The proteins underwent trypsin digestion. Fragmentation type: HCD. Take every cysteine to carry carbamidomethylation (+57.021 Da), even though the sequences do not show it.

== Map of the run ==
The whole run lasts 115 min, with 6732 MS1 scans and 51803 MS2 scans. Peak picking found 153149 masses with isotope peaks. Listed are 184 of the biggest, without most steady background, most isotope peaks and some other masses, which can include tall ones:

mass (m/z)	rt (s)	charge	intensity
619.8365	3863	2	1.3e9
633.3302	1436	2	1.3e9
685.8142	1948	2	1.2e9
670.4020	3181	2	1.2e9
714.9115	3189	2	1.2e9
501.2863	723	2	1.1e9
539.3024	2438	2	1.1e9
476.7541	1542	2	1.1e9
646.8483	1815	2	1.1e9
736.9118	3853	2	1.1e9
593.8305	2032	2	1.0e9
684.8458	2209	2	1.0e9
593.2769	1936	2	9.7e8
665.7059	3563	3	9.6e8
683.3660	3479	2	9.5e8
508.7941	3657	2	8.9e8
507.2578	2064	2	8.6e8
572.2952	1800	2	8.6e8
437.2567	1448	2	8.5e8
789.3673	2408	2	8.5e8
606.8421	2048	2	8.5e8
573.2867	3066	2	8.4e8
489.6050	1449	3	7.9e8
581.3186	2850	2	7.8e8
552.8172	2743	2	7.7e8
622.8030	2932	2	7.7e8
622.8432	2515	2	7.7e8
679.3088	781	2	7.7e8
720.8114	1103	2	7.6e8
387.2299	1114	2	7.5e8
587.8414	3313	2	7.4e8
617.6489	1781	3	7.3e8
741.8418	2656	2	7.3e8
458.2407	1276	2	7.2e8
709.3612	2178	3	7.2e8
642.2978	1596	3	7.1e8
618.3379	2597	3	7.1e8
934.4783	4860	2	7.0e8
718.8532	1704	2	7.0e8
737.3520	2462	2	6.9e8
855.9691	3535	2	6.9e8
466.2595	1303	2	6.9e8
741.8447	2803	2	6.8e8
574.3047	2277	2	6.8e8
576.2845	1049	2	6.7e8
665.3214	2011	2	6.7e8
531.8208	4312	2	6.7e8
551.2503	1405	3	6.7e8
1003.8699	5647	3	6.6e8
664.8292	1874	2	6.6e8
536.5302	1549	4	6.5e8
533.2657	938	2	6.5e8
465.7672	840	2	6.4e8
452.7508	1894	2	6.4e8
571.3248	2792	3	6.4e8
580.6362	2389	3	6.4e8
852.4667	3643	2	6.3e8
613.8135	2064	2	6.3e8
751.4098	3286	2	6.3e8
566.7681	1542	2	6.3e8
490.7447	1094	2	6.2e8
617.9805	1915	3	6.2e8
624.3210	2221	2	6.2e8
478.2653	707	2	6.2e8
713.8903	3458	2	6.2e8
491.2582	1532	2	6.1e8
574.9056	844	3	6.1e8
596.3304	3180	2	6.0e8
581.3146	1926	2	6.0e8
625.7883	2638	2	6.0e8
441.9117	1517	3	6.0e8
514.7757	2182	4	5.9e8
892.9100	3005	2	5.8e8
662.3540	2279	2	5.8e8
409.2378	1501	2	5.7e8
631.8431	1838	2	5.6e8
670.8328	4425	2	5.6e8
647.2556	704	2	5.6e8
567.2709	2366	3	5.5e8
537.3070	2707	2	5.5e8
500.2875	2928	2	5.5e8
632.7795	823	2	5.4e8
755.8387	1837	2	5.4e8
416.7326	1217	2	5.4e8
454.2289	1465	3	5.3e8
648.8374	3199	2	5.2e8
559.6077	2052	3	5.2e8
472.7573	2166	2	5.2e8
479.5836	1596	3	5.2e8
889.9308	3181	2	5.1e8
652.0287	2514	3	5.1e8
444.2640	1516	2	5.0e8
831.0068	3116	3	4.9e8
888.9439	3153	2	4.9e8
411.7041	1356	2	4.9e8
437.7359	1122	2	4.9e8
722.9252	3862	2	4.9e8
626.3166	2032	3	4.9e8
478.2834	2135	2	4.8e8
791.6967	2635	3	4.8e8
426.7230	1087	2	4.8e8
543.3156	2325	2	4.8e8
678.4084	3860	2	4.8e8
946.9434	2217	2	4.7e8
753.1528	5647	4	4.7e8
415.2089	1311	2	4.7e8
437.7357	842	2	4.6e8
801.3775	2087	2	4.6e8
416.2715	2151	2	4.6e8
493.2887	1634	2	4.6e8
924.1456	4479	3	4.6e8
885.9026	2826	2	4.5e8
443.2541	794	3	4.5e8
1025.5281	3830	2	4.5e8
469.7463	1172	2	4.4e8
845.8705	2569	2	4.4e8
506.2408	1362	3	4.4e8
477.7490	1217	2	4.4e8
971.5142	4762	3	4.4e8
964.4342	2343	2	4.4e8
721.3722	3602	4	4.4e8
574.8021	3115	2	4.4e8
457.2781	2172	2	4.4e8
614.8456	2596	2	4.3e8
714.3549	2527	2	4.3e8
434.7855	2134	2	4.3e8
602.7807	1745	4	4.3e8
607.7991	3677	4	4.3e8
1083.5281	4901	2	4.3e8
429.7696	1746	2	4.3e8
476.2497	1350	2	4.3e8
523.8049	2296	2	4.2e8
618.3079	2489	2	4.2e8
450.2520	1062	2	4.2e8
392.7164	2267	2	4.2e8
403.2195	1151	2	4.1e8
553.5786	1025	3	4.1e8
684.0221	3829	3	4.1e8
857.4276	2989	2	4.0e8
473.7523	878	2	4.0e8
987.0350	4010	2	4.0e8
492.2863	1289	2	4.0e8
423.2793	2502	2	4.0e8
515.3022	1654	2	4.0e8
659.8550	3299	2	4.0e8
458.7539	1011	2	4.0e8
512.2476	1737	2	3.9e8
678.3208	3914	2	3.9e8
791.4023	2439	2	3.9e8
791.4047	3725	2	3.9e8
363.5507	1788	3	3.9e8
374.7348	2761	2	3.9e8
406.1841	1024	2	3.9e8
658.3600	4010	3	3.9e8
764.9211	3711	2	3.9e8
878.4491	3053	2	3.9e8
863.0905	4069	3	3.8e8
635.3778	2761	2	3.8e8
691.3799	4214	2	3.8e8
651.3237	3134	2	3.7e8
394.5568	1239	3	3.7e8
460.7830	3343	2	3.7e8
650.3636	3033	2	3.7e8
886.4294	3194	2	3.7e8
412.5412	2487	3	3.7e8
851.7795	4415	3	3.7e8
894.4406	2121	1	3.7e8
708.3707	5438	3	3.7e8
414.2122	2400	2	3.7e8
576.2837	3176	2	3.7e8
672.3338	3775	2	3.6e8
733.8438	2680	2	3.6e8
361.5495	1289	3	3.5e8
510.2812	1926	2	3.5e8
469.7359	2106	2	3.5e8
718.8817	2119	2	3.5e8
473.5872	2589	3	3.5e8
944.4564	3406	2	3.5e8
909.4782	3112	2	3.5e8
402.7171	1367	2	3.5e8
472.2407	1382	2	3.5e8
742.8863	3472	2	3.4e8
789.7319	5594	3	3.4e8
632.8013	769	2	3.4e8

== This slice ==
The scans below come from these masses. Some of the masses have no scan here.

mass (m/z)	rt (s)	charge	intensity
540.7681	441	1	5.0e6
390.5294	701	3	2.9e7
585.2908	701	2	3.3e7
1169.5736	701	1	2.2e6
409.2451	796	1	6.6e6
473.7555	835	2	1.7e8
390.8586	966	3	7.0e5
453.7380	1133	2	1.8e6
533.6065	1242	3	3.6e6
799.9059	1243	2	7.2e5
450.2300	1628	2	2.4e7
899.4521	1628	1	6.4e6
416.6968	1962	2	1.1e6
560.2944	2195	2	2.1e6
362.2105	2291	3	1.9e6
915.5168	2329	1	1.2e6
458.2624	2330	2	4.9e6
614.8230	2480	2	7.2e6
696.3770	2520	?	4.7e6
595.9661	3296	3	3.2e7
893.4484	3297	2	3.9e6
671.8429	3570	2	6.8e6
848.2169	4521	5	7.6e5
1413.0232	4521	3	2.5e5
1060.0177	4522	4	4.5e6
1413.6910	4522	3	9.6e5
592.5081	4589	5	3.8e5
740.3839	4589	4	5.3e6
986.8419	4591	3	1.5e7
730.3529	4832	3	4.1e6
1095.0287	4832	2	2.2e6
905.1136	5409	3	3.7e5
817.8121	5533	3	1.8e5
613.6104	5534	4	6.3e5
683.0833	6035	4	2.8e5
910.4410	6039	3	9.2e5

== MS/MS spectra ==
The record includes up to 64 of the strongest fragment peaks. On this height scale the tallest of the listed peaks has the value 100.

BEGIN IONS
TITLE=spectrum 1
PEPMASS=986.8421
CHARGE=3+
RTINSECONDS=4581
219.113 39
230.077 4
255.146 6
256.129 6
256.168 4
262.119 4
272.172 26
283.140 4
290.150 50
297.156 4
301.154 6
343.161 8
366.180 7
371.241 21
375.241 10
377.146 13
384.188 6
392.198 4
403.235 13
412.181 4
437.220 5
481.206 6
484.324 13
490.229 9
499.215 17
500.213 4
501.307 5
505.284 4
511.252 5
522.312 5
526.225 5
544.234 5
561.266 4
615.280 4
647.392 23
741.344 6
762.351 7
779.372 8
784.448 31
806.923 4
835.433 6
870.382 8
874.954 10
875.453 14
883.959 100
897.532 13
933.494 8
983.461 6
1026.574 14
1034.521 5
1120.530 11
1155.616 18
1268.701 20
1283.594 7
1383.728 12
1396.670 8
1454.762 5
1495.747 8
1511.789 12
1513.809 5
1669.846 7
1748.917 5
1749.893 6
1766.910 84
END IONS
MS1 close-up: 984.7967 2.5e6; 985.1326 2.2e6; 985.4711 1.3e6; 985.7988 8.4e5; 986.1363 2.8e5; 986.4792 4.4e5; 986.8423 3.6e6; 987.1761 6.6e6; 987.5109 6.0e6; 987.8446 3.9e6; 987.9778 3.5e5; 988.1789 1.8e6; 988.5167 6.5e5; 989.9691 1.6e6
Ranked matches:
1. FAALFNDINSVPGTGADLEEIHYIVPR, probability 0.99
Labelled peaks: {"219.113": "b2", "230.077": "int. ND", "255.146": "y2-NH3", "256.129": "int. PGT", "256.168": "int. AAL", "262.119": "int. FN", "272.172": "y2", "283.140": "int. NSV-H2O", "290.150": "b3", "301.154": "int. NSV", "343.161": "int. NDI", "371.241": "y3", "375.241": "a4", "377.146": "int. FND", "384.188": "int. PGTGA", "403.235": "b4", "484.324": "y4", "490.229": "int. LFND", "499.215": "int. PGTGAD", "647.392": "y5", "762.351": "b7-NH3", "779.372": "b7", "784.448": "y6", "806.923": "y14++", "835.433": "y15++", "874.954": "y16-H2O++", "875.453": "y16-NH3++", "883.959": "y16++", "897.532": "y7", "933.494": "y17++", "1026.574": "y8", "1155.616": "y9", "1268.701": "y10", "1383.728": "y11", "1454.762": "y12", "1511.789": "y13", "1669.846": "y15", "1749.893": "y16-NH3", "1766.910": "y16"}

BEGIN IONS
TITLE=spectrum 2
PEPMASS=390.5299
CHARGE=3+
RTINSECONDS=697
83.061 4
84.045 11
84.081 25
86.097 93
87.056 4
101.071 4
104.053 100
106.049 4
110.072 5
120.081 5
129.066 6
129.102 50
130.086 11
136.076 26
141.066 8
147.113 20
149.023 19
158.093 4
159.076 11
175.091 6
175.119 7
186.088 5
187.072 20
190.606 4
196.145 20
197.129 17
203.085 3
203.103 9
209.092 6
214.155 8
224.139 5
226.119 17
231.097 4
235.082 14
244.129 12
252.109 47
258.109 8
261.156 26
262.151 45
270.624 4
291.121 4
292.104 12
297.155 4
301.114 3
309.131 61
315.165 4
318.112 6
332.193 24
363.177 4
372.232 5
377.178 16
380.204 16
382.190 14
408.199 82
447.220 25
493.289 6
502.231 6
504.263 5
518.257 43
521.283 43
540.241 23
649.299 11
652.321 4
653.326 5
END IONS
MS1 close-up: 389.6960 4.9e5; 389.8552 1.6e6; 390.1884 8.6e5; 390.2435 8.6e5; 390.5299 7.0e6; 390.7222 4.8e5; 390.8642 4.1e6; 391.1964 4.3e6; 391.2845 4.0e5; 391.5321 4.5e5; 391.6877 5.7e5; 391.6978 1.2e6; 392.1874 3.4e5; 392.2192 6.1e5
Ranked matches:
1. NHGVIMADANK, probability 0.99
Labelled peaks: {"84.081": "imm. K-NH3", "86.097": "imm. L/I", "87.056": "a1", "104.053": "imm. M", "110.072": "imm. H", "129.102": "y1-H2O", "130.086": "y1-NH3", "147.113": "y1", "158.093": "int. AN-CO", "159.076": "int. AD-CO", "175.091": "int. MA-CO", "186.088": "int. AN", "187.072": "int. AD", "203.085": "int. MA", "235.082": "b2-NH3", "244.129": "y2-NH3", "252.109": "b2", "258.109": "int. ADA", "261.156": "y2", "291.121": "b3-H2O", "292.104": "b3-NH3", "301.114": "int. DAN", "309.131": "b3", "315.165": "y3-NH3", "318.112": "int. MAD", "332.193": "y3", "380.204": "a4", "408.199": "b4", "447.220": "y4", "493.289": "a5", "518.257": "y5", "521.283": "b5", "649.299": "y6", "652.321": "b6"}

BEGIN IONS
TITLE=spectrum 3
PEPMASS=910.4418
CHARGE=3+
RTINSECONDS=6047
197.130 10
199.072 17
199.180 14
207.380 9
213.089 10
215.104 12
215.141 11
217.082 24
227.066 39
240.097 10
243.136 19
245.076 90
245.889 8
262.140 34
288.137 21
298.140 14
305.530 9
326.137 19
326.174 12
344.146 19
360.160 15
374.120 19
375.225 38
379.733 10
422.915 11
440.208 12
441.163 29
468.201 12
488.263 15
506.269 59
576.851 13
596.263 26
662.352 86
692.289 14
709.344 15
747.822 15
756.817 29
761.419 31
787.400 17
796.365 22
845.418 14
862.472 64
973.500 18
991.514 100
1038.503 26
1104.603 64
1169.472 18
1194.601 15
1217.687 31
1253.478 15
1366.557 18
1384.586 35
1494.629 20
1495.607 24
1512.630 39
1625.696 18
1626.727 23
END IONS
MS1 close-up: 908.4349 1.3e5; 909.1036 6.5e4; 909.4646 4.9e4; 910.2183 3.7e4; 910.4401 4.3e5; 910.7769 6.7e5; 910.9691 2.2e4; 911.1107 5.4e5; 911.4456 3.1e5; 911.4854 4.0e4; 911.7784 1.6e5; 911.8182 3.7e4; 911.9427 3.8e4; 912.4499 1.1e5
Ranked matches:
1. EDVDEESIHCGLQLIETVGVMLDK, probability 0.99
Labelled peaks: {"215.104": "int. DV", "215.141": "int. IE-CO", "217.082": "a2", "227.066": "b2-H2O", "243.136": "int. IE", "245.076": "b2", "262.140": "y2", "288.137": "int. GVM", "326.137": "b3-H2O", "344.146": "b3", "360.160": "int. MLD", "374.120": "int. DEE", "375.225": "y3", "441.163": "b4-H2O", "468.201": "int. IHCG", "488.263": "y4-H2O", "506.269": "y4", "662.352": "y6", "747.822": "b13-H2O++", "756.817": "b13++", "761.419": "y7", "862.472": "y8", "973.500": "y9-H2O", "991.514": "y9", "1104.603": "y10", "1217.687": "y11", "1253.478": "b11-H2O", "1366.557": "b12-H2O", "1384.586": "b12", "1494.629": "b13-H2O", "1495.607": "b13-NH3", "1512.630": "b13", "1625.696": "b14"}

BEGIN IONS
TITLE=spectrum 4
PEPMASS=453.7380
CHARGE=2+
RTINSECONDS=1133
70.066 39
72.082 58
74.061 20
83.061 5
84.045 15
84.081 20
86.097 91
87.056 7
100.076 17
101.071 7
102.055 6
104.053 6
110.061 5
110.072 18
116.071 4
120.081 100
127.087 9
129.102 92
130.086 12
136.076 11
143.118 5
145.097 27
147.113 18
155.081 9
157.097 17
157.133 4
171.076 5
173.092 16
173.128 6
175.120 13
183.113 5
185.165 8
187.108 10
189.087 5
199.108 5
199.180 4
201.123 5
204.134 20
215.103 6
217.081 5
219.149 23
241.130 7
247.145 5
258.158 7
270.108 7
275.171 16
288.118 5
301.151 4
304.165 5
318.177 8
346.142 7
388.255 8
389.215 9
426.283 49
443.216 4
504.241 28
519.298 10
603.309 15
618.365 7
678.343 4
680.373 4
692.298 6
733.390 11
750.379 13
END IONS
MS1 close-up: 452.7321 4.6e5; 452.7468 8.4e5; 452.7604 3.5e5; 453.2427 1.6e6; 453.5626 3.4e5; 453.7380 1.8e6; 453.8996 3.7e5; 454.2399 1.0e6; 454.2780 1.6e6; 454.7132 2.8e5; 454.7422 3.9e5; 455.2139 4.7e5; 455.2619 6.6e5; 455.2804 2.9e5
Ranked matches:
1. GVFVDANGK, probability 0.99
Labelled peaks: {"72.082": "imm. V", "84.081": "imm. K-NH3", "87.056": "imm. N", "120.081": "imm. F", "129.102": "a2", "130.086": "y1-NH3", "147.113": "y1", "157.097": "b2", "187.108": "y2-NH3", "204.134": "y2", "215.103": "int. VD", "219.149": "int. VF-CO", "247.145": "int. VF", "301.151": "y3-NH3", "304.165": "b3", "318.177": "y3", "389.215": "y4", "504.241": "y5", "603.309": "y6", "750.379": "y7"}
Looks chimeric with: ATDVMLAGK (2+, m/z 453.24): b2 173.092, y3 275.171, b3 288.118, y4 388.255, y5 519.298, y6 618.365, y7 733.390

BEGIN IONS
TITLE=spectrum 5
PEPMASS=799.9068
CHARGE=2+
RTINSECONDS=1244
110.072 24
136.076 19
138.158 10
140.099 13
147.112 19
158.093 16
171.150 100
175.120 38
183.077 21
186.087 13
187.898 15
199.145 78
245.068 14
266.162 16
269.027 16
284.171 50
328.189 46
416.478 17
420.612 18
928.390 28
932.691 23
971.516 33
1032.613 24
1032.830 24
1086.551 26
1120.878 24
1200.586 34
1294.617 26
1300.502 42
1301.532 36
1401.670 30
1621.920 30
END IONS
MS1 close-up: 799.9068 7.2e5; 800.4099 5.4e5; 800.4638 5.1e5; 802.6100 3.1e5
Ranked matches:
1. VVEANDSATDVTLHK, probability 0.99
Labelled peaks: {"110.072": "imm. H", "147.112": "y1", "158.093": "int. AN-CO", "171.150": "a2", "186.087": "int. AN", "199.145": "b2", "266.162": "y2-H2O", "284.171": "y2", "328.189": "b3", "971.516": "y9", "1086.551": "y10", "1200.586": "y11"}

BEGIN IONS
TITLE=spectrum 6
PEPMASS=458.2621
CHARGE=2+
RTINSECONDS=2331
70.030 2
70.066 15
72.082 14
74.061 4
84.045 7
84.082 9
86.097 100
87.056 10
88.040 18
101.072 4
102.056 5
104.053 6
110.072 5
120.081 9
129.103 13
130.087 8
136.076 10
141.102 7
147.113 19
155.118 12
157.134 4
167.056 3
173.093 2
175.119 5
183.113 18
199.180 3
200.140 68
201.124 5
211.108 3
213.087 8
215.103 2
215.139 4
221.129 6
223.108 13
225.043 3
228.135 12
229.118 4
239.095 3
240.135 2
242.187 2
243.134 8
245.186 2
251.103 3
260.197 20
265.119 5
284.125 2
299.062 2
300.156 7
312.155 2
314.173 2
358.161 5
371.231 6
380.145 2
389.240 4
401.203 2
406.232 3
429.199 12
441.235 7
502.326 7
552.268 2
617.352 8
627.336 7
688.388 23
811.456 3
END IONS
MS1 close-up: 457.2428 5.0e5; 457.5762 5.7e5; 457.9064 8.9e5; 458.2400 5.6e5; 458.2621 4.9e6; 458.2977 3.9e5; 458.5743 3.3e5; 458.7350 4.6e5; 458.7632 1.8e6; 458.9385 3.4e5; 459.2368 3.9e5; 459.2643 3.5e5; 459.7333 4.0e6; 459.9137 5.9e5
Ranked matches:
1. NLADLEIK, probability 0.99
Labelled peaks: {"84.045": "imm. E-H2O", "84.082": "imm. K-NH3", "86.097": "imm. L/I", "87.056": "a1", "88.040": "imm. D", "102.056": "imm. E", "129.103": "y1-H2O", "130.087": "y1-NH3", "147.113": "y1", "200.140": "a2", "201.124": "int. DL-CO", "211.108": "b2-NH3", "215.139": "int. LE-CO", "228.135": "b2", "229.118": "int. DL", "242.187": "y2-H2O", "243.134": "int. LE", "260.197": "y2", "300.156": "int. LAD", "358.161": "int. DLE", "371.231": "y3-H2O", "389.240": "y3", "429.199": "int. ADLE", "502.326": "y4", "617.352": "y5", "688.388": "y6"}

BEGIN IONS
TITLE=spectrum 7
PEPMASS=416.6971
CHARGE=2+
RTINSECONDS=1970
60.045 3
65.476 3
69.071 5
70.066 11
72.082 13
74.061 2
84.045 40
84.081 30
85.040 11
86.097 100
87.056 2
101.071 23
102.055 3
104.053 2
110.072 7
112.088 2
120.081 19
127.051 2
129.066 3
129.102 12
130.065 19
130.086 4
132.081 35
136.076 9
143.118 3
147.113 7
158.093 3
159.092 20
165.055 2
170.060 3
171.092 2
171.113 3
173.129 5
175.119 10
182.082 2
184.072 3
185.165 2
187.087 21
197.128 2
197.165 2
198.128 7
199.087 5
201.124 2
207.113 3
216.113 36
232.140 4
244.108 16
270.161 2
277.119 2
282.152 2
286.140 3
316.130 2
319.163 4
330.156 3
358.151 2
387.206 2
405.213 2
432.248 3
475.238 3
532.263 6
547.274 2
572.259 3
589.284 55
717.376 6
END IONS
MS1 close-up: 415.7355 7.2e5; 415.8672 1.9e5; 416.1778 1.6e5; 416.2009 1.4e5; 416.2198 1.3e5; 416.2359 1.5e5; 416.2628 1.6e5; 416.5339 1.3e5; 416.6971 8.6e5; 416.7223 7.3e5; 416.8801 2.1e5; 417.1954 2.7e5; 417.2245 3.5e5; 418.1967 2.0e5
Ranked matches:
1. GWGGGWGR, probability 0.99
Labelled peaks: {"112.088": "imm. R-NH3", "158.093": "y1-NH3", "159.092": "imm. W", "175.119": "y1", "216.113": "a2", "232.140": "y2", "244.108": "b2", "330.156": "a4", "358.151": "b4", "475.238": "y4", "532.263": "y5", "572.259": "y6-NH3", "589.284": "y6"}
Looks chimeric with: IGIDLGDK (2+, m/z 415.74): y1 147.113, b2 171.113, y3 319.163, y4 432.248, y5 547.274, y7 717.376

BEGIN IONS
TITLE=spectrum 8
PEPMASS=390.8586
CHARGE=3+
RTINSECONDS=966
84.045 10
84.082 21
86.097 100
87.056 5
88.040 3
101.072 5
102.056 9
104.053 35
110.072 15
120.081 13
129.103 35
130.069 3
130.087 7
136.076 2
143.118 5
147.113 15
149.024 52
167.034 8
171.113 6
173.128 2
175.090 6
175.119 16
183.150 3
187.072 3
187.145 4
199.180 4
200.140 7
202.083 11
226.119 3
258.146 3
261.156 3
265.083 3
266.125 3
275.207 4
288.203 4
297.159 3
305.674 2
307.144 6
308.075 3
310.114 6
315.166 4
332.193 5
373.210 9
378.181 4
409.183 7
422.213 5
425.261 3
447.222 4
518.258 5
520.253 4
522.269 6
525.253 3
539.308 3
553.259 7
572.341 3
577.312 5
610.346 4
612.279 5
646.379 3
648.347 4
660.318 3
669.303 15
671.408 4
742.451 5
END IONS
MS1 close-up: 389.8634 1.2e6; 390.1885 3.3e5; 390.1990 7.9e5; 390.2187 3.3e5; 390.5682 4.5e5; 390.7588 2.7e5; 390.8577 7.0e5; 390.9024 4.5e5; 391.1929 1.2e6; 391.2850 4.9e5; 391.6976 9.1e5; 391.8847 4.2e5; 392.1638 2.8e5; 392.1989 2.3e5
Compared with scan 2, the neutral mass is about 0.99 Da heavier. The peaks in common include that scan's y1, y2, y3, y4 and y5. Moved by the same mass: scan 2's b3 to 310.114, b4 to 409.183, b5 to 522.269.
Ranked matches:
1. N[+0.9840]HGVIMADANK, probability 0.98
Labelled peaks: {"84.082": "imm. K-NH3", "86.097": "imm. L/I", "87.056": "imm. N", "88.040": "a1", "104.053": "imm. M", "110.072": "imm. H", "129.103": "y1-H2O", "130.087": "y1-NH3", "147.113": "y1", "261.156": "y2", "310.114": "b3", "315.166": "y3-NH3", "332.193": "y3", "409.183": "b4", "447.222": "y4", "518.258": "y5", "522.269": "b5"}

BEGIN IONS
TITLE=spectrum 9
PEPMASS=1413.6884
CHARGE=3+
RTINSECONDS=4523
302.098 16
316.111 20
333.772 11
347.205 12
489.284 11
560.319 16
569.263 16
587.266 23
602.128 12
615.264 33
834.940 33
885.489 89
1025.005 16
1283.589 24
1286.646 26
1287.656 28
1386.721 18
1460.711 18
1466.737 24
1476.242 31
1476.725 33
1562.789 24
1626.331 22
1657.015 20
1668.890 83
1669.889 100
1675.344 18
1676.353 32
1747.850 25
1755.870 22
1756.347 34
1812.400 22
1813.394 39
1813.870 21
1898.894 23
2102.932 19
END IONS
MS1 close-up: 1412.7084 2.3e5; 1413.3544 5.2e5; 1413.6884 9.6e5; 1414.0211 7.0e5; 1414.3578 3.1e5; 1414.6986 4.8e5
Ranked matches:
1. AEDEGILCVEGIAGGPVHIDYNCVPSVVYTHPEVAWVGK at M+2, probability 0.35
2. AEDEGILCVEGIAGGPVHIDYN[+0.9840]CVPSVVYTHPEVAWVGK at M+1, probability 0.25
Labelled peaks, assuming the first: {"302.098": "int. DEG", "316.111": "b3", "489.284": "y4", "560.319": "y5", "587.266": "a6", "615.264": "b6", "834.940": "y15++", "885.489": "y8", "1286.646": "y11", "1287.656": "y11 isotope", "1476.242": "y27++", "1668.890": "y15", "1669.889": "y15 isotope", "1675.344": "y31++"}

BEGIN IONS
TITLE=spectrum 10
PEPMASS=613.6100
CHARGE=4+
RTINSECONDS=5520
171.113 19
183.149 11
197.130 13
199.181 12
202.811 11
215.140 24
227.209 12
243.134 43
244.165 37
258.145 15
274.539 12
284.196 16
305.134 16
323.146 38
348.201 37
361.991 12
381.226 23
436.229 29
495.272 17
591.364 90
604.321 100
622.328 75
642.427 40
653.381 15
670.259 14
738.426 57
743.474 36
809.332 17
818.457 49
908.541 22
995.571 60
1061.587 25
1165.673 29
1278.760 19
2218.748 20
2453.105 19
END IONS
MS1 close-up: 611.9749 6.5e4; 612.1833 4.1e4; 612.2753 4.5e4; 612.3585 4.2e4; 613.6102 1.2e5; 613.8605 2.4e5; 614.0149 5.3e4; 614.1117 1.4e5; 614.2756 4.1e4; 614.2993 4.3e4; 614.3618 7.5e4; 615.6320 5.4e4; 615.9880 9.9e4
Ranked matches:
1. NAHISVPVLELLGLSGLFPIHPK, probability 0.99
Labelled peaks: {"171.113": "int. LG", "197.130": "int. VP", "215.140": "int. LE-CO", "243.134": "int. LE", "244.165": "y2", "258.145": "int. GLS", "284.196": "int. LLG", "305.134": "b3-H2O", "323.146": "b3", "348.201": "int. PIH", "381.226": "y3", "436.229": "b4", "495.272": "int. FPIH", "591.364": "y5", "604.321": "b6-H2O", "622.328": "b6", "738.426": "y6", "818.457": "b8", "908.541": "y8", "995.571": "y9", "1165.673": "y11", "1278.760": "y12"}

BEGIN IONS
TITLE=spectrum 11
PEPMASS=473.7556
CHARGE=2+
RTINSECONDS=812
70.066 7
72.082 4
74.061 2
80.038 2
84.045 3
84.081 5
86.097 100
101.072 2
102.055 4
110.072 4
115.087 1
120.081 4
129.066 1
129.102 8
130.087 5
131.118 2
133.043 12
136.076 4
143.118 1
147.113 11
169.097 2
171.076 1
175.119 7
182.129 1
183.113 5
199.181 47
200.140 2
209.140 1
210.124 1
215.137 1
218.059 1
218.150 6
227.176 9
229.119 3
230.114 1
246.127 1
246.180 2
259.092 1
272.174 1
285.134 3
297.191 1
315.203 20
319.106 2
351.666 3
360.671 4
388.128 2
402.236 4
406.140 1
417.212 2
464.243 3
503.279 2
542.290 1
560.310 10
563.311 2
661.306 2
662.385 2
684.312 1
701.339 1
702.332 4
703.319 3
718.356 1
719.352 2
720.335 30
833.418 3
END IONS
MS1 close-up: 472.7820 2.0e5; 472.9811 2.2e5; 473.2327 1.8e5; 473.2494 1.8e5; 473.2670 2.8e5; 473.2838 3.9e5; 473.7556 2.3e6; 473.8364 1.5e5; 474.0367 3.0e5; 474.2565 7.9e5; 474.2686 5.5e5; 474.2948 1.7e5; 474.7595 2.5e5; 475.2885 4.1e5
Ranked matches:
1. LLCGTSPAK, probability 0.99
Labelled peaks: {"70.066": "imm. P", "74.061": "imm. T", "84.081": "imm. K-NH3", "86.097": "imm. L/I", "129.102": "y1-H2O", "130.087": "y1-NH3", "133.043": "imm. C(cam)", "147.113": "y1", "169.097": "int. PA", "199.181": "a2", "200.140": "y2-H2O", "218.059": "int. CG", "218.150": "y2", "227.176": "b2", "297.191": "y3-H2O", "315.203": "y3", "319.106": "int. CGT", "351.666": "y7-H2O++", "360.671": "y7++", "402.236": "y4", "406.140": "int. CGTS", "417.212": "y8++", "503.279": "y5", "542.290": "y6-H2O", "560.310": "y6", "720.335": "y7", "833.418": "y8"}

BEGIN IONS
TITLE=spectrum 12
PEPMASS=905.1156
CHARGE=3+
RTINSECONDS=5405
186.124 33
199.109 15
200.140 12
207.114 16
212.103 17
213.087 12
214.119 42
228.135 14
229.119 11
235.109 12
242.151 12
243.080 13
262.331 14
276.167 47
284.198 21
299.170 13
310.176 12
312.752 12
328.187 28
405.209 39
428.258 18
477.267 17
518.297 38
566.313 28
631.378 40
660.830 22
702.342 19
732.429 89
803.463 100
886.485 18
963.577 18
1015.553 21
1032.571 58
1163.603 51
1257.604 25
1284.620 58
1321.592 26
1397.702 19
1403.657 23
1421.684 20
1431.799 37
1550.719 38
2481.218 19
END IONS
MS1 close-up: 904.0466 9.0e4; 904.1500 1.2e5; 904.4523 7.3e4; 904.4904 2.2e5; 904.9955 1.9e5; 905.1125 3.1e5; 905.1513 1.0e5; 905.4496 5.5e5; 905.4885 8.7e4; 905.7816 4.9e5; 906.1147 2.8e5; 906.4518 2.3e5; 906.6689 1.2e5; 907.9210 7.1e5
Ranked matches:
1. ETPLAFHYLDSFEMQTATLLETR, probability 0.90
Labelled peaks: {"199.109": "int. TP", "207.114": "int. SF-CO", "213.087": "b2-H2O", "229.119": "int. LD", "235.109": "int. SF", "276.167": "y2", "405.209": "y3", "518.297": "y4", "566.313": "int. PLAFH", "631.378": "y5", "702.342": "b12-H2O++", "732.429": "y6", "803.463": "y7", "1015.553": "y9-NH3", "1032.571": "y9", "1163.603": "y10", "1403.657": "b12-H2O", "1421.684": "b12", "1550.719": "b13"}

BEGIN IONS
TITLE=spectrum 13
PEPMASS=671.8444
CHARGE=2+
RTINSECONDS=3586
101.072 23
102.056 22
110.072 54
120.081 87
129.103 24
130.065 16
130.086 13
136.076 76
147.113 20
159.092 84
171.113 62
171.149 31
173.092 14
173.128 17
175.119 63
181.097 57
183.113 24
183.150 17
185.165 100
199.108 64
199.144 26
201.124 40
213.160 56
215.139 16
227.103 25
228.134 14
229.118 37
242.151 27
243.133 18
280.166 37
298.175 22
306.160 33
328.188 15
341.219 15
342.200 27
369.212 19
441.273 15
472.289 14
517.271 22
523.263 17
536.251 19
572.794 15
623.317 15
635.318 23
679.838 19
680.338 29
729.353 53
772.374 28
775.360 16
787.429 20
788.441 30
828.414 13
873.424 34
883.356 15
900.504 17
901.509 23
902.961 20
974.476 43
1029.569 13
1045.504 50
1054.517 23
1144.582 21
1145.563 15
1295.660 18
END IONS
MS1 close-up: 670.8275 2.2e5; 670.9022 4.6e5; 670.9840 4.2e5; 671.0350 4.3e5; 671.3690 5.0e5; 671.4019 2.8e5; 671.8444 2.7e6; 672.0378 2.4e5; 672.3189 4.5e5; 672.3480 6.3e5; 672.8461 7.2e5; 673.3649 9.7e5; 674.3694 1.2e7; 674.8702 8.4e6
Ranked matches:
1. PTVATTHVTEMR, probability 0.99
Labelled peaks: {"102.056": "imm. E", "110.072": "imm. H", "171.113": "a2", "175.119": "y1", "181.097": "b2-H2O", "199.108": "b2", "280.166": "b3-H2O", "298.175": "b3", "306.160": "y2", "341.219": "a4", "369.212": "b4", "523.263": "y9++", "536.251": "y4", "572.794": "y10++", "623.317": "y11++", "635.318": "y5", "772.374": "y6", "873.424": "y7", "974.476": "y8", "1045.504": "y9", "1144.582": "y10"}

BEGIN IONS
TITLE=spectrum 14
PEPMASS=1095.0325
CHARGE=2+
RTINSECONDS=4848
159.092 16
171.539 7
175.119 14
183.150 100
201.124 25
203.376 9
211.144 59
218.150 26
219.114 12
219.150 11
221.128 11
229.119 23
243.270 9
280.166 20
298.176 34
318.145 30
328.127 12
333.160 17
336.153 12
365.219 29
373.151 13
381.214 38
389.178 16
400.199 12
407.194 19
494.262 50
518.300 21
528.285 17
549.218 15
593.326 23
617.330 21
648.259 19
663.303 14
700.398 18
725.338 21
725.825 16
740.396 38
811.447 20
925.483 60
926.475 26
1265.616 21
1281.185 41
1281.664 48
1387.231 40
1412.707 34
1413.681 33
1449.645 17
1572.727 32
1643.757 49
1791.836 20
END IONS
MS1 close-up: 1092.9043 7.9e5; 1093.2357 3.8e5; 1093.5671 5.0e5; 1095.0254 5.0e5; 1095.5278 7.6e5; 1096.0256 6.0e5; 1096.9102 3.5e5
Ranked matches:
1. PISTFACMENINAFVEFAK, probability 0.99
Labelled peaks: {"183.150": "a2", "201.124": "y2-NH3", "211.144": "b2", "218.150": "y2", "219.114": "int. FA", "229.119": "int. VE", "280.166": "b3-H2O", "298.176": "b3", "318.145": "int. STF-H2O", "336.153": "int. STF", "365.219": "y3", "381.214": "b4-H2O", "407.194": "int. STFA", "494.262": "y4", "528.285": "b5-H2O", "593.326": "y5", "617.330": "b6", "740.396": "y6", "811.447": "y7", "925.483": "y8", "1281.664": "y11", "1412.707": "y12", "1449.645": "b13", "1572.727": "y13", "1643.757": "y14"}

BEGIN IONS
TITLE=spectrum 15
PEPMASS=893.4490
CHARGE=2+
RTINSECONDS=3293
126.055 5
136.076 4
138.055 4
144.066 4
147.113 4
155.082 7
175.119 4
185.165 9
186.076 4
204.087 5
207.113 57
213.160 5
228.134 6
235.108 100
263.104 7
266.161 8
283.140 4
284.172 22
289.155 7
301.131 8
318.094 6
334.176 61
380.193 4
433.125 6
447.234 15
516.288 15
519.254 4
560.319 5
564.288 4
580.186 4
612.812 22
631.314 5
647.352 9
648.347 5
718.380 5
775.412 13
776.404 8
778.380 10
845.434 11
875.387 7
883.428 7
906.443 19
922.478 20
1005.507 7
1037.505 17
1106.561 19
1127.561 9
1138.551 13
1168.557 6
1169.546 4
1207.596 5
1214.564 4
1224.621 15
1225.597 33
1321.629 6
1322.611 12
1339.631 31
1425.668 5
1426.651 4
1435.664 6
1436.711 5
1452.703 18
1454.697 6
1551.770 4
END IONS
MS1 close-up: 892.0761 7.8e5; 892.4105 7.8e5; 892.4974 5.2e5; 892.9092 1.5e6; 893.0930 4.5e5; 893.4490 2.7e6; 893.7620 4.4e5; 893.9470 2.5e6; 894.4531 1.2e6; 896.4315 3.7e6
Ranked matches:
1. SFVINSTDFGASLYHK, probability 0.99
Labelled peaks: {"136.076": "imm. Y", "147.113": "y1", "185.165": "int. VI-CO", "207.113": "a2", "213.160": "int. VI", "228.134": "int. IN", "235.108": "b2", "263.104": "int. DF", "266.161": "y2-H2O", "284.172": "y2", "301.131": "int. YH", "334.176": "b3", "447.234": "y3", "519.254": "y9++", "560.319": "y4", "631.314": "b6-NH3", "647.352": "y5", "718.380": "y6", "775.412": "y7", "776.404": "y14++", "922.478": "y8", "1037.505": "y9", "1138.551": "y10", "1225.597": "y11", "1321.629": "b13-H2O", "1322.611": "b13-NH3", "1435.664": "y13-NH3", "1452.703": "y13", "1551.770": "y14"}

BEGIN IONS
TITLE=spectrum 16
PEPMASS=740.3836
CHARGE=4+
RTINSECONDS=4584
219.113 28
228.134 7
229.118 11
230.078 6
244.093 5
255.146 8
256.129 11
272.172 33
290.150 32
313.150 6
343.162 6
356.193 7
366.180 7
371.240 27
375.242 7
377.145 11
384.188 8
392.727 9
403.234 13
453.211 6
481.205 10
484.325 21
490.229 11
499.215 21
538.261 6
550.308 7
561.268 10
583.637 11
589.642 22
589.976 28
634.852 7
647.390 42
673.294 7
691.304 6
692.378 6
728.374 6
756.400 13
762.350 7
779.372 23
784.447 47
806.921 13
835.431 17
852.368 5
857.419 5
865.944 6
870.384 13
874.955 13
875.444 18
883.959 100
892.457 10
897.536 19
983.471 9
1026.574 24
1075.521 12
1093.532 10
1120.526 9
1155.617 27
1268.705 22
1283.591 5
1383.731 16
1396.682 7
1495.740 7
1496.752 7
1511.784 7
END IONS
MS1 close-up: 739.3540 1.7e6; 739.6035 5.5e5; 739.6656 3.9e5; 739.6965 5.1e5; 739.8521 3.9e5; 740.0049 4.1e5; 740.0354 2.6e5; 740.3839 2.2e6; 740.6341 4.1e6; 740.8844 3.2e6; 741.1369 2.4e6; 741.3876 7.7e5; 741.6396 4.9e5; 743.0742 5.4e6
The same neutral mass as scan 1, at another charge and at about the same time. The peaks in common include scan 1's y8, y9, y10, y11, y13, y14++, y15++ and y16++.
Ranked matches:
1. FAALFNDINSVPGTGADLEEIHYIVPR, probability 0.99
Labelled peaks: {"219.113": "b2", "228.134": "int. IN", "229.118": "int. DI", "230.078": "int. ND", "244.093": "int. GAD", "255.146": "y2-NH3", "256.129": "int. PGT", "272.172": "y2", "290.150": "b3", "313.150": "int. PGTG", "343.162": "int. NDI", "371.240": "y3", "375.242": "a4", "377.145": "int. FND", "384.188": "int. PGTGA", "392.727": "y6++", "403.234": "b4", "484.325": "y4", "490.229": "int. LFND", "499.215": "int. PGTGAD", "550.308": "b5", "589.642": "y16+++", "589.976": "y16+++ isotope", "634.852": "y10++", "647.390": "y5", "756.400": "y13++", "762.350": "b7-NH3", "779.372": "b7", "784.447": "y6", "806.921": "y14++", "835.431": "y15++", "874.955": "y16-H2O++", "883.959": "y16++", "892.457": "b8", "897.536": "y7", "1026.574": "y8", "1075.521": "b10-H2O", "1093.532": "b10", "1155.617": "y9", "1268.705": "y10", "1383.731": "y11", "1511.784": "y13"}

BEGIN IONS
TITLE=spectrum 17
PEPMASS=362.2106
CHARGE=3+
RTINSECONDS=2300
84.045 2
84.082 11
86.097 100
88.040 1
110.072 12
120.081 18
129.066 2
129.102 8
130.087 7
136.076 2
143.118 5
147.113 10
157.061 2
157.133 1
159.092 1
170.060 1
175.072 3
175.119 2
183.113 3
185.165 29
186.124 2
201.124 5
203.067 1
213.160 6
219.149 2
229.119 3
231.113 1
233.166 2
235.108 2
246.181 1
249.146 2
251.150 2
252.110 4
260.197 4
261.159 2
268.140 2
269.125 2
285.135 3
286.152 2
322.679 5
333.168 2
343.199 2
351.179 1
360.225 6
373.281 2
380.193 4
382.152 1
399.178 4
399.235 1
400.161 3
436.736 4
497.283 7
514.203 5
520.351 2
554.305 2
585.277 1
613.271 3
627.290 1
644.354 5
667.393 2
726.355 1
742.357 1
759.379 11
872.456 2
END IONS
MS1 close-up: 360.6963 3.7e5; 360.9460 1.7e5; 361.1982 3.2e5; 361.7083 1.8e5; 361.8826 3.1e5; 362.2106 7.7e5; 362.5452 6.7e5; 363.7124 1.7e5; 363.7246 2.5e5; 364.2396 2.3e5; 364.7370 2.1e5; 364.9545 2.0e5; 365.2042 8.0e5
Ranked matches:
1. LVLDFHNVK, probability 0.99
Labelled peaks: {"84.082": "imm. K-NH3", "86.097": "imm. L/I", "88.040": "imm. D", "110.072": "imm. H", "120.081": "imm. F", "129.102": "y1-H2O", "130.087": "y1-NH3", "147.113": "y1", "185.165": "a2", "201.124": "int. LD-CO", "213.160": "b2", "229.119": "int. LD", "246.181": "y2", "249.146": "y4++", "252.110": "int. HN", "285.135": "int. FH", "322.679": "y5++", "343.199": "y3-NH3", "351.179": "int. HNV", "360.225": "y3", "380.193": "y6++", "399.178": "int. FHN", "400.161": "int. DFH", "436.736": "y7++", "497.283": "y4", "514.203": "int. DFHN", "644.354": "y5", "742.357": "y6-NH3", "759.379": "y6", "872.456": "y7"}

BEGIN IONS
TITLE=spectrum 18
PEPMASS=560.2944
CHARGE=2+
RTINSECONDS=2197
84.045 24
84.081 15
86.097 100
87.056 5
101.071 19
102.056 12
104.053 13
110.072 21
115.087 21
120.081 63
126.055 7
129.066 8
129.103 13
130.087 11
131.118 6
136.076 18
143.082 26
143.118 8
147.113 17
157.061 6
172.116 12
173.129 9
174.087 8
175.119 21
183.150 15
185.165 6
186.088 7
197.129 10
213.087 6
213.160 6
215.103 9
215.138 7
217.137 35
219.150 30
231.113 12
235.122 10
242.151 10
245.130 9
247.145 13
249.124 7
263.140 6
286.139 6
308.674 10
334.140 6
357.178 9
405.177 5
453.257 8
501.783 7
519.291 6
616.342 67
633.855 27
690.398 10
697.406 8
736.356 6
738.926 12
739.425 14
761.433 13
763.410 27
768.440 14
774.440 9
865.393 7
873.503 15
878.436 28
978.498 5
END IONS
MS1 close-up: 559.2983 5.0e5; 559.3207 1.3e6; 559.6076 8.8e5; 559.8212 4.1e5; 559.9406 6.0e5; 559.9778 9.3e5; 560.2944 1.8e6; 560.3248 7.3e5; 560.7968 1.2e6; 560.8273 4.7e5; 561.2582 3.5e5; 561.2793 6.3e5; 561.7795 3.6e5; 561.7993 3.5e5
Ranked matches:
1. AAVDFPSGSLR, probability 0.99
Labelled peaks: {"86.097": "imm. L/I", "115.087": "a2", "120.081": "imm. F", "143.082": "b2", "175.119": "y1", "242.151": "b3", "286.139": "int. AVD", "308.674": "y6++", "357.178": "b4", "519.291": "y5", "616.342": "y6", "763.410": "y7", "878.436": "y8"}

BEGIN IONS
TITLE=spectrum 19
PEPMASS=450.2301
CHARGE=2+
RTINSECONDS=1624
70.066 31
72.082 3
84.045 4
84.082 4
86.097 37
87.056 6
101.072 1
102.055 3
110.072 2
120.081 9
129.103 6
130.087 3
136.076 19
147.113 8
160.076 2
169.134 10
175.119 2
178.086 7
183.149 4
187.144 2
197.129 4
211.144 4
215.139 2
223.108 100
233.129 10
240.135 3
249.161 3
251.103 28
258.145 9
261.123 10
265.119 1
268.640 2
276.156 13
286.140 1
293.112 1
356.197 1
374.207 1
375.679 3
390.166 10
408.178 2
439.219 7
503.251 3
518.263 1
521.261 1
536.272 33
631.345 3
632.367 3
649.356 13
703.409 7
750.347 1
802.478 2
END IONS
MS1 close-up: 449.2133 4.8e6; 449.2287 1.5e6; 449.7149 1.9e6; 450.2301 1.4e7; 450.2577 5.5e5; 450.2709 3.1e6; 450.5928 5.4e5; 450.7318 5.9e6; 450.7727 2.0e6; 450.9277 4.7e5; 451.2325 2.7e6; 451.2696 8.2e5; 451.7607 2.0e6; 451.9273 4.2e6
Ranked matches:
1. SYLPYEK, probability 0.99
Labelled peaks: {"70.066": "imm. P", "84.045": "imm. E-H2O", "84.082": "imm. K-NH3", "86.097": "imm. L/I", "102.055": "imm. E", "129.103": "y1-H2O", "130.087": "y1-NH3", "136.076": "imm. Y", "147.113": "y1", "183.149": "int. LP-CO", "211.144": "int. LP", "223.108": "a2", "233.129": "int. PY-CO", "251.103": "b2", "258.145": "y2-H2O", "261.123": "int. PY", "265.119": "int. YE-CO", "268.640": "y4++", "276.156": "y2", "293.112": "int. YE", "374.207": "int. YLP", "390.166": "int. PYE", "439.219": "y3", "503.251": "int. LPYE", "518.263": "y4-H2O", "536.272": "y4", "631.345": "y5-H2O", "649.356": "y5"}

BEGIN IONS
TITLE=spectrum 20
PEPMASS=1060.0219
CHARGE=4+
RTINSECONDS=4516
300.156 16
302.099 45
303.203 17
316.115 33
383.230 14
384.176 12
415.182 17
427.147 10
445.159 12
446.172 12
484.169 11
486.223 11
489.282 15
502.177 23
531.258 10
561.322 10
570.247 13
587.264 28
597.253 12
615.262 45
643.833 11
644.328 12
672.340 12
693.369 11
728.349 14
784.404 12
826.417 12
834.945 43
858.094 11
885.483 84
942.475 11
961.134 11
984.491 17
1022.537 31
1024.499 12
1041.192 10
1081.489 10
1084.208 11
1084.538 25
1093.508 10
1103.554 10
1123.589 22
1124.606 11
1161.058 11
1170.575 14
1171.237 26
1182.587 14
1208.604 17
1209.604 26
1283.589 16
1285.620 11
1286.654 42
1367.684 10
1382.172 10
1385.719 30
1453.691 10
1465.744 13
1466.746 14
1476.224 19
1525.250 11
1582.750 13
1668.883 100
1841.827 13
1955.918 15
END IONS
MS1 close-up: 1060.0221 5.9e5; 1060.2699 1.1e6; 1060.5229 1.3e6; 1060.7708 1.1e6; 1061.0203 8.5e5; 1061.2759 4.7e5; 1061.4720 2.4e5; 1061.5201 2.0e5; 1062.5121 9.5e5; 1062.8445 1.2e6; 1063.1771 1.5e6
Ranked matches:
1. AEDEGILCVEGIAGGPVHIDYNCVPSVVYTHPEVAWVGK, probability 0.90
Labelled peaks: {"300.156": "int. EGI", "302.099": "int. DEG", "303.203": "y3", "316.115": "b3", "383.230": "int. VPSV", "415.182": "int. DEGI", "427.147": "b4-H2O", "445.159": "b4", "446.172": "int. CVEG", "484.169": "b5-H2O", "489.282": "y4", "502.177": "b5", "597.253": "b6-H2O", "615.262": "b6", "643.833": "y11++", "644.328": "y11++ isotope", "693.369": "y12++", "728.349": "b7", "826.417": "y15-NH3++", "834.945": "y15++", "885.483": "y8", "984.491": "y27+++", "1022.537": "y9", "1041.192": "y29+++", "1084.208": "y30+++", "1084.538": "y30+++ isotope", "1123.589": "y10", "1170.575": "y32+++", "1208.604": "y21-NH3++", "1285.620": "y22++", "1286.654": "y11", "1385.719": "y12", "1476.224": "b28++", "1668.883": "y15"}

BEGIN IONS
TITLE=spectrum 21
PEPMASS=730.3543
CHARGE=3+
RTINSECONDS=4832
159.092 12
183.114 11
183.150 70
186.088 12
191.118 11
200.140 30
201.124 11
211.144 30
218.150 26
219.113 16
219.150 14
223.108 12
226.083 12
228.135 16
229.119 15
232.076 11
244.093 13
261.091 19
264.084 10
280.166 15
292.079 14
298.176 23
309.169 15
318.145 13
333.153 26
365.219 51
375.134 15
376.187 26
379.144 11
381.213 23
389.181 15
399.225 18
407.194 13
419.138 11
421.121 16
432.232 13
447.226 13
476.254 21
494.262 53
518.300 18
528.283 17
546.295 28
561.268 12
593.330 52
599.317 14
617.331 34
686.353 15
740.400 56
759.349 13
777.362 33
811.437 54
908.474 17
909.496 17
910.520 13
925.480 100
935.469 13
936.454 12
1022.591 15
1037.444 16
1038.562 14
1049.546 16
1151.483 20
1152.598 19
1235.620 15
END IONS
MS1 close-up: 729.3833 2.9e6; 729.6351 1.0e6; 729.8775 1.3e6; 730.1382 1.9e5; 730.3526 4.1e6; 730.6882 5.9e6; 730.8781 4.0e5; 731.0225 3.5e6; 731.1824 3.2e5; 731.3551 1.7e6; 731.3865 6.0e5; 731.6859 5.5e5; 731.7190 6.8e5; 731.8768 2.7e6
Same neutral mass as scan 14, in a different charge state and at about the same time. Shared peaks include scan 14's b6, y2, y3, y4, y5, y6, y7 and y8.
Ranked matches:
1. PISTFACMENINAFVEFAK, probability 0.99
Labelled peaks: {"183.114": "y3++", "183.150": "a2", "186.088": "int. NA", "191.118": "int. FA-CO", "200.140": "y2-H2O", "201.124": "y2-NH3", "211.144": "b2", "218.150": "y2", "219.113": "int. FA", "226.083": "int. EN-H2O", "228.135": "int. NI", "229.119": "int. VE", "232.076": "int. AC", "244.093": "int. EN", "261.091": "int. ME", "264.084": "int. CM-CO", "280.166": "b3-H2O", "292.079": "int. CM", "298.176": "b3", "365.219": "y3", "375.134": "int. MEN", "376.187": "int. FVE", "379.144": "int. FAC", "381.213": "b4-H2O", "399.225": "b4", "407.194": "int. STFA", "421.121": "int. CME", "447.226": "int. AFVE", "476.254": "y4-H2O", "494.262": "y4", "518.300": "a5", "528.283": "b5-H2O", "546.295": "b5", "593.330": "y5", "599.317": "b6-H2O", "617.331": "b6", "740.400": "y6", "759.349": "b7-H2O", "777.362": "b7", "811.437": "y7", "925.480": "y8", "1037.444": "b9", "1038.562": "y9", "1151.483": "b10", "1152.598": "y10"}

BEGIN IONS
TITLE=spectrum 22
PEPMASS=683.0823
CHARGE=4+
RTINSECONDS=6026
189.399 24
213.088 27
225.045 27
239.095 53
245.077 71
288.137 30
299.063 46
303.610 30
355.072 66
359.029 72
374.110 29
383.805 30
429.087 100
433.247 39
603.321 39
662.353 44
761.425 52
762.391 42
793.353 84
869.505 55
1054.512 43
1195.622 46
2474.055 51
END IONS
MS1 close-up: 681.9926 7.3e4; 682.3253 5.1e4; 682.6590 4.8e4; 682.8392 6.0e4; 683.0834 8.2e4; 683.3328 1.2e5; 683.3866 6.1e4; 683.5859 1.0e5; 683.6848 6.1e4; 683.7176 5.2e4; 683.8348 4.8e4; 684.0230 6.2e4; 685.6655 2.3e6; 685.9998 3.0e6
Same neutral mass as scan 3, in a different charge state and at about the same time. Shared peaks include scan 3's b2, y6 and y7.
Ranked matches:
1. EDVDEESIHCGLQLIETVGVMLDK, probability 0.60
Labelled peaks: {"245.077": "b2", "662.353": "y6", "761.425": "y7"}

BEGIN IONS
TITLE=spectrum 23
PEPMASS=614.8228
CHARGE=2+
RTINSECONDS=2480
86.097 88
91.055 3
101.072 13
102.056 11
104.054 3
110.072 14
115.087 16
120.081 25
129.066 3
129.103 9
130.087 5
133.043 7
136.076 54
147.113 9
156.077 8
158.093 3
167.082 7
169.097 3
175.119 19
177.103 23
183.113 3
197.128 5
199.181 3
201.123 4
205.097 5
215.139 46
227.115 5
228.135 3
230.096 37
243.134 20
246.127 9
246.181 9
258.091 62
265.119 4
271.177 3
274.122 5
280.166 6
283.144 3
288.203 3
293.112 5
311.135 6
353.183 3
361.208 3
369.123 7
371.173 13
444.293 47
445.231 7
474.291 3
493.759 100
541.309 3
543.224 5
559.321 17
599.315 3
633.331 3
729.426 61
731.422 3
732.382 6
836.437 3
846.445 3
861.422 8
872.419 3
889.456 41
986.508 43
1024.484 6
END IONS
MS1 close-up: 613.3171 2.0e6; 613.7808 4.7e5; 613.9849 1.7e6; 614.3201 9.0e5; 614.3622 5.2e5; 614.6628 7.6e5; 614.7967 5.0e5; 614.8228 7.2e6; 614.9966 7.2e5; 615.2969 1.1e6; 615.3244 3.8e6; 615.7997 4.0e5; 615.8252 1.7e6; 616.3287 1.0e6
Ranked matches:
1. LEPCLGN[+0.9840]GVLR, probability 0.99
Labelled peaks: {"86.097": "imm. L/I", "102.056": "imm. E", "133.043": "imm. C(cam)", "158.093": "y1-NH3", "175.119": "y1", "215.139": "a2", "230.096": "int. PC-CO", "243.134": "b2", "246.127": "int. CL-CO", "258.091": "int. PC", "271.177": "y2-NH3", "274.122": "int. CL", "280.166": "y5++", "288.203": "y2", "371.173": "int. PCL", "444.293": "y4", "445.231": "y8++", "493.759": "y9++", "543.224": "int. PCLGN[+0.9840]", "559.321": "y5", "599.315": "y6-NH3", "729.426": "y7", "889.456": "y8", "986.508": "y9"}

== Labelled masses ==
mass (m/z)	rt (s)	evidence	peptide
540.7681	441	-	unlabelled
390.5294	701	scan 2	NHGVIMADANK
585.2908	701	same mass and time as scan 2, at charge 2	NHGVIMADANK
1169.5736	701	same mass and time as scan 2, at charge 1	NHGVIMADANK
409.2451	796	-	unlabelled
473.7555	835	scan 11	LLCGTSPAK
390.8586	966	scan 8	N[+0.9840]HGVIMADANK
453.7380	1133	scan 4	GVFVDANGK
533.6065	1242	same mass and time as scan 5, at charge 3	VVEANDSATDVTLHK
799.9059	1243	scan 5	VVEANDSATDVTLHK
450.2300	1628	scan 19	SYLPYEK
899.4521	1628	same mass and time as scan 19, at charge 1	SYLPYEK
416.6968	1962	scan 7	GWGGGWGR
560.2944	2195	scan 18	AAVDFPSGSLR
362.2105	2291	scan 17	LVLDFHNVK
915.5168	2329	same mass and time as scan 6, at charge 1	NLADLEIK
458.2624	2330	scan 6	NLADLEIK
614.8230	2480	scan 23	LEPCLGN[+0.9840]GVLR
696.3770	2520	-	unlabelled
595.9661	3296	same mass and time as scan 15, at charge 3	SFVINSTDFGASLYHK
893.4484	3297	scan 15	SFVINSTDFGASLYHK
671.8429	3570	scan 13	PTVATTHVTEMR
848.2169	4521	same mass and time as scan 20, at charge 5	AEDEGILCVEGIAGGPVHIDYNCVPSVVYTHPEVAWVGK
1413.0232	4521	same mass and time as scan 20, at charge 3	AEDEGILCVEGIAGGPVHIDYNCVPSVVYTHPEVAWVGK
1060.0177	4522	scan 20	AEDEGILCVEGIAGGPVHIDYNCVPSVVYTHPEVAWVGK
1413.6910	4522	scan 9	AEDEGILCVEGIAGGPVHIDYNCVPSVVYTHPEVAWVGK at M+2 (only a guess)
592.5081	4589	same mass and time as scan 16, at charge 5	FAALFNDINSVPGTGADLEEIHYIVPR
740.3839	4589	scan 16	FAALFNDINSVPGTGADLEEIHYIVPR
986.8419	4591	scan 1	FAALFNDINSVPGTGADLEEIHYIVPR
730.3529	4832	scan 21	PISTFACMENINAFVEFAK
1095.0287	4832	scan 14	PISTFACMENINAFVEFAK
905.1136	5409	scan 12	ETPLAFHYLDSFEMQTATLLETR
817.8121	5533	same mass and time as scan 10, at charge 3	NAHISVPVLELLGLSGLFPIHPK
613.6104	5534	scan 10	NAHISVPVLELLGLSGLFPIHPK
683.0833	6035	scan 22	EDVDEESIHCGLQLIETVGVMLDK (uncertain)
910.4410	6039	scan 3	EDVDEESIHCGLQLIETVGVMLDK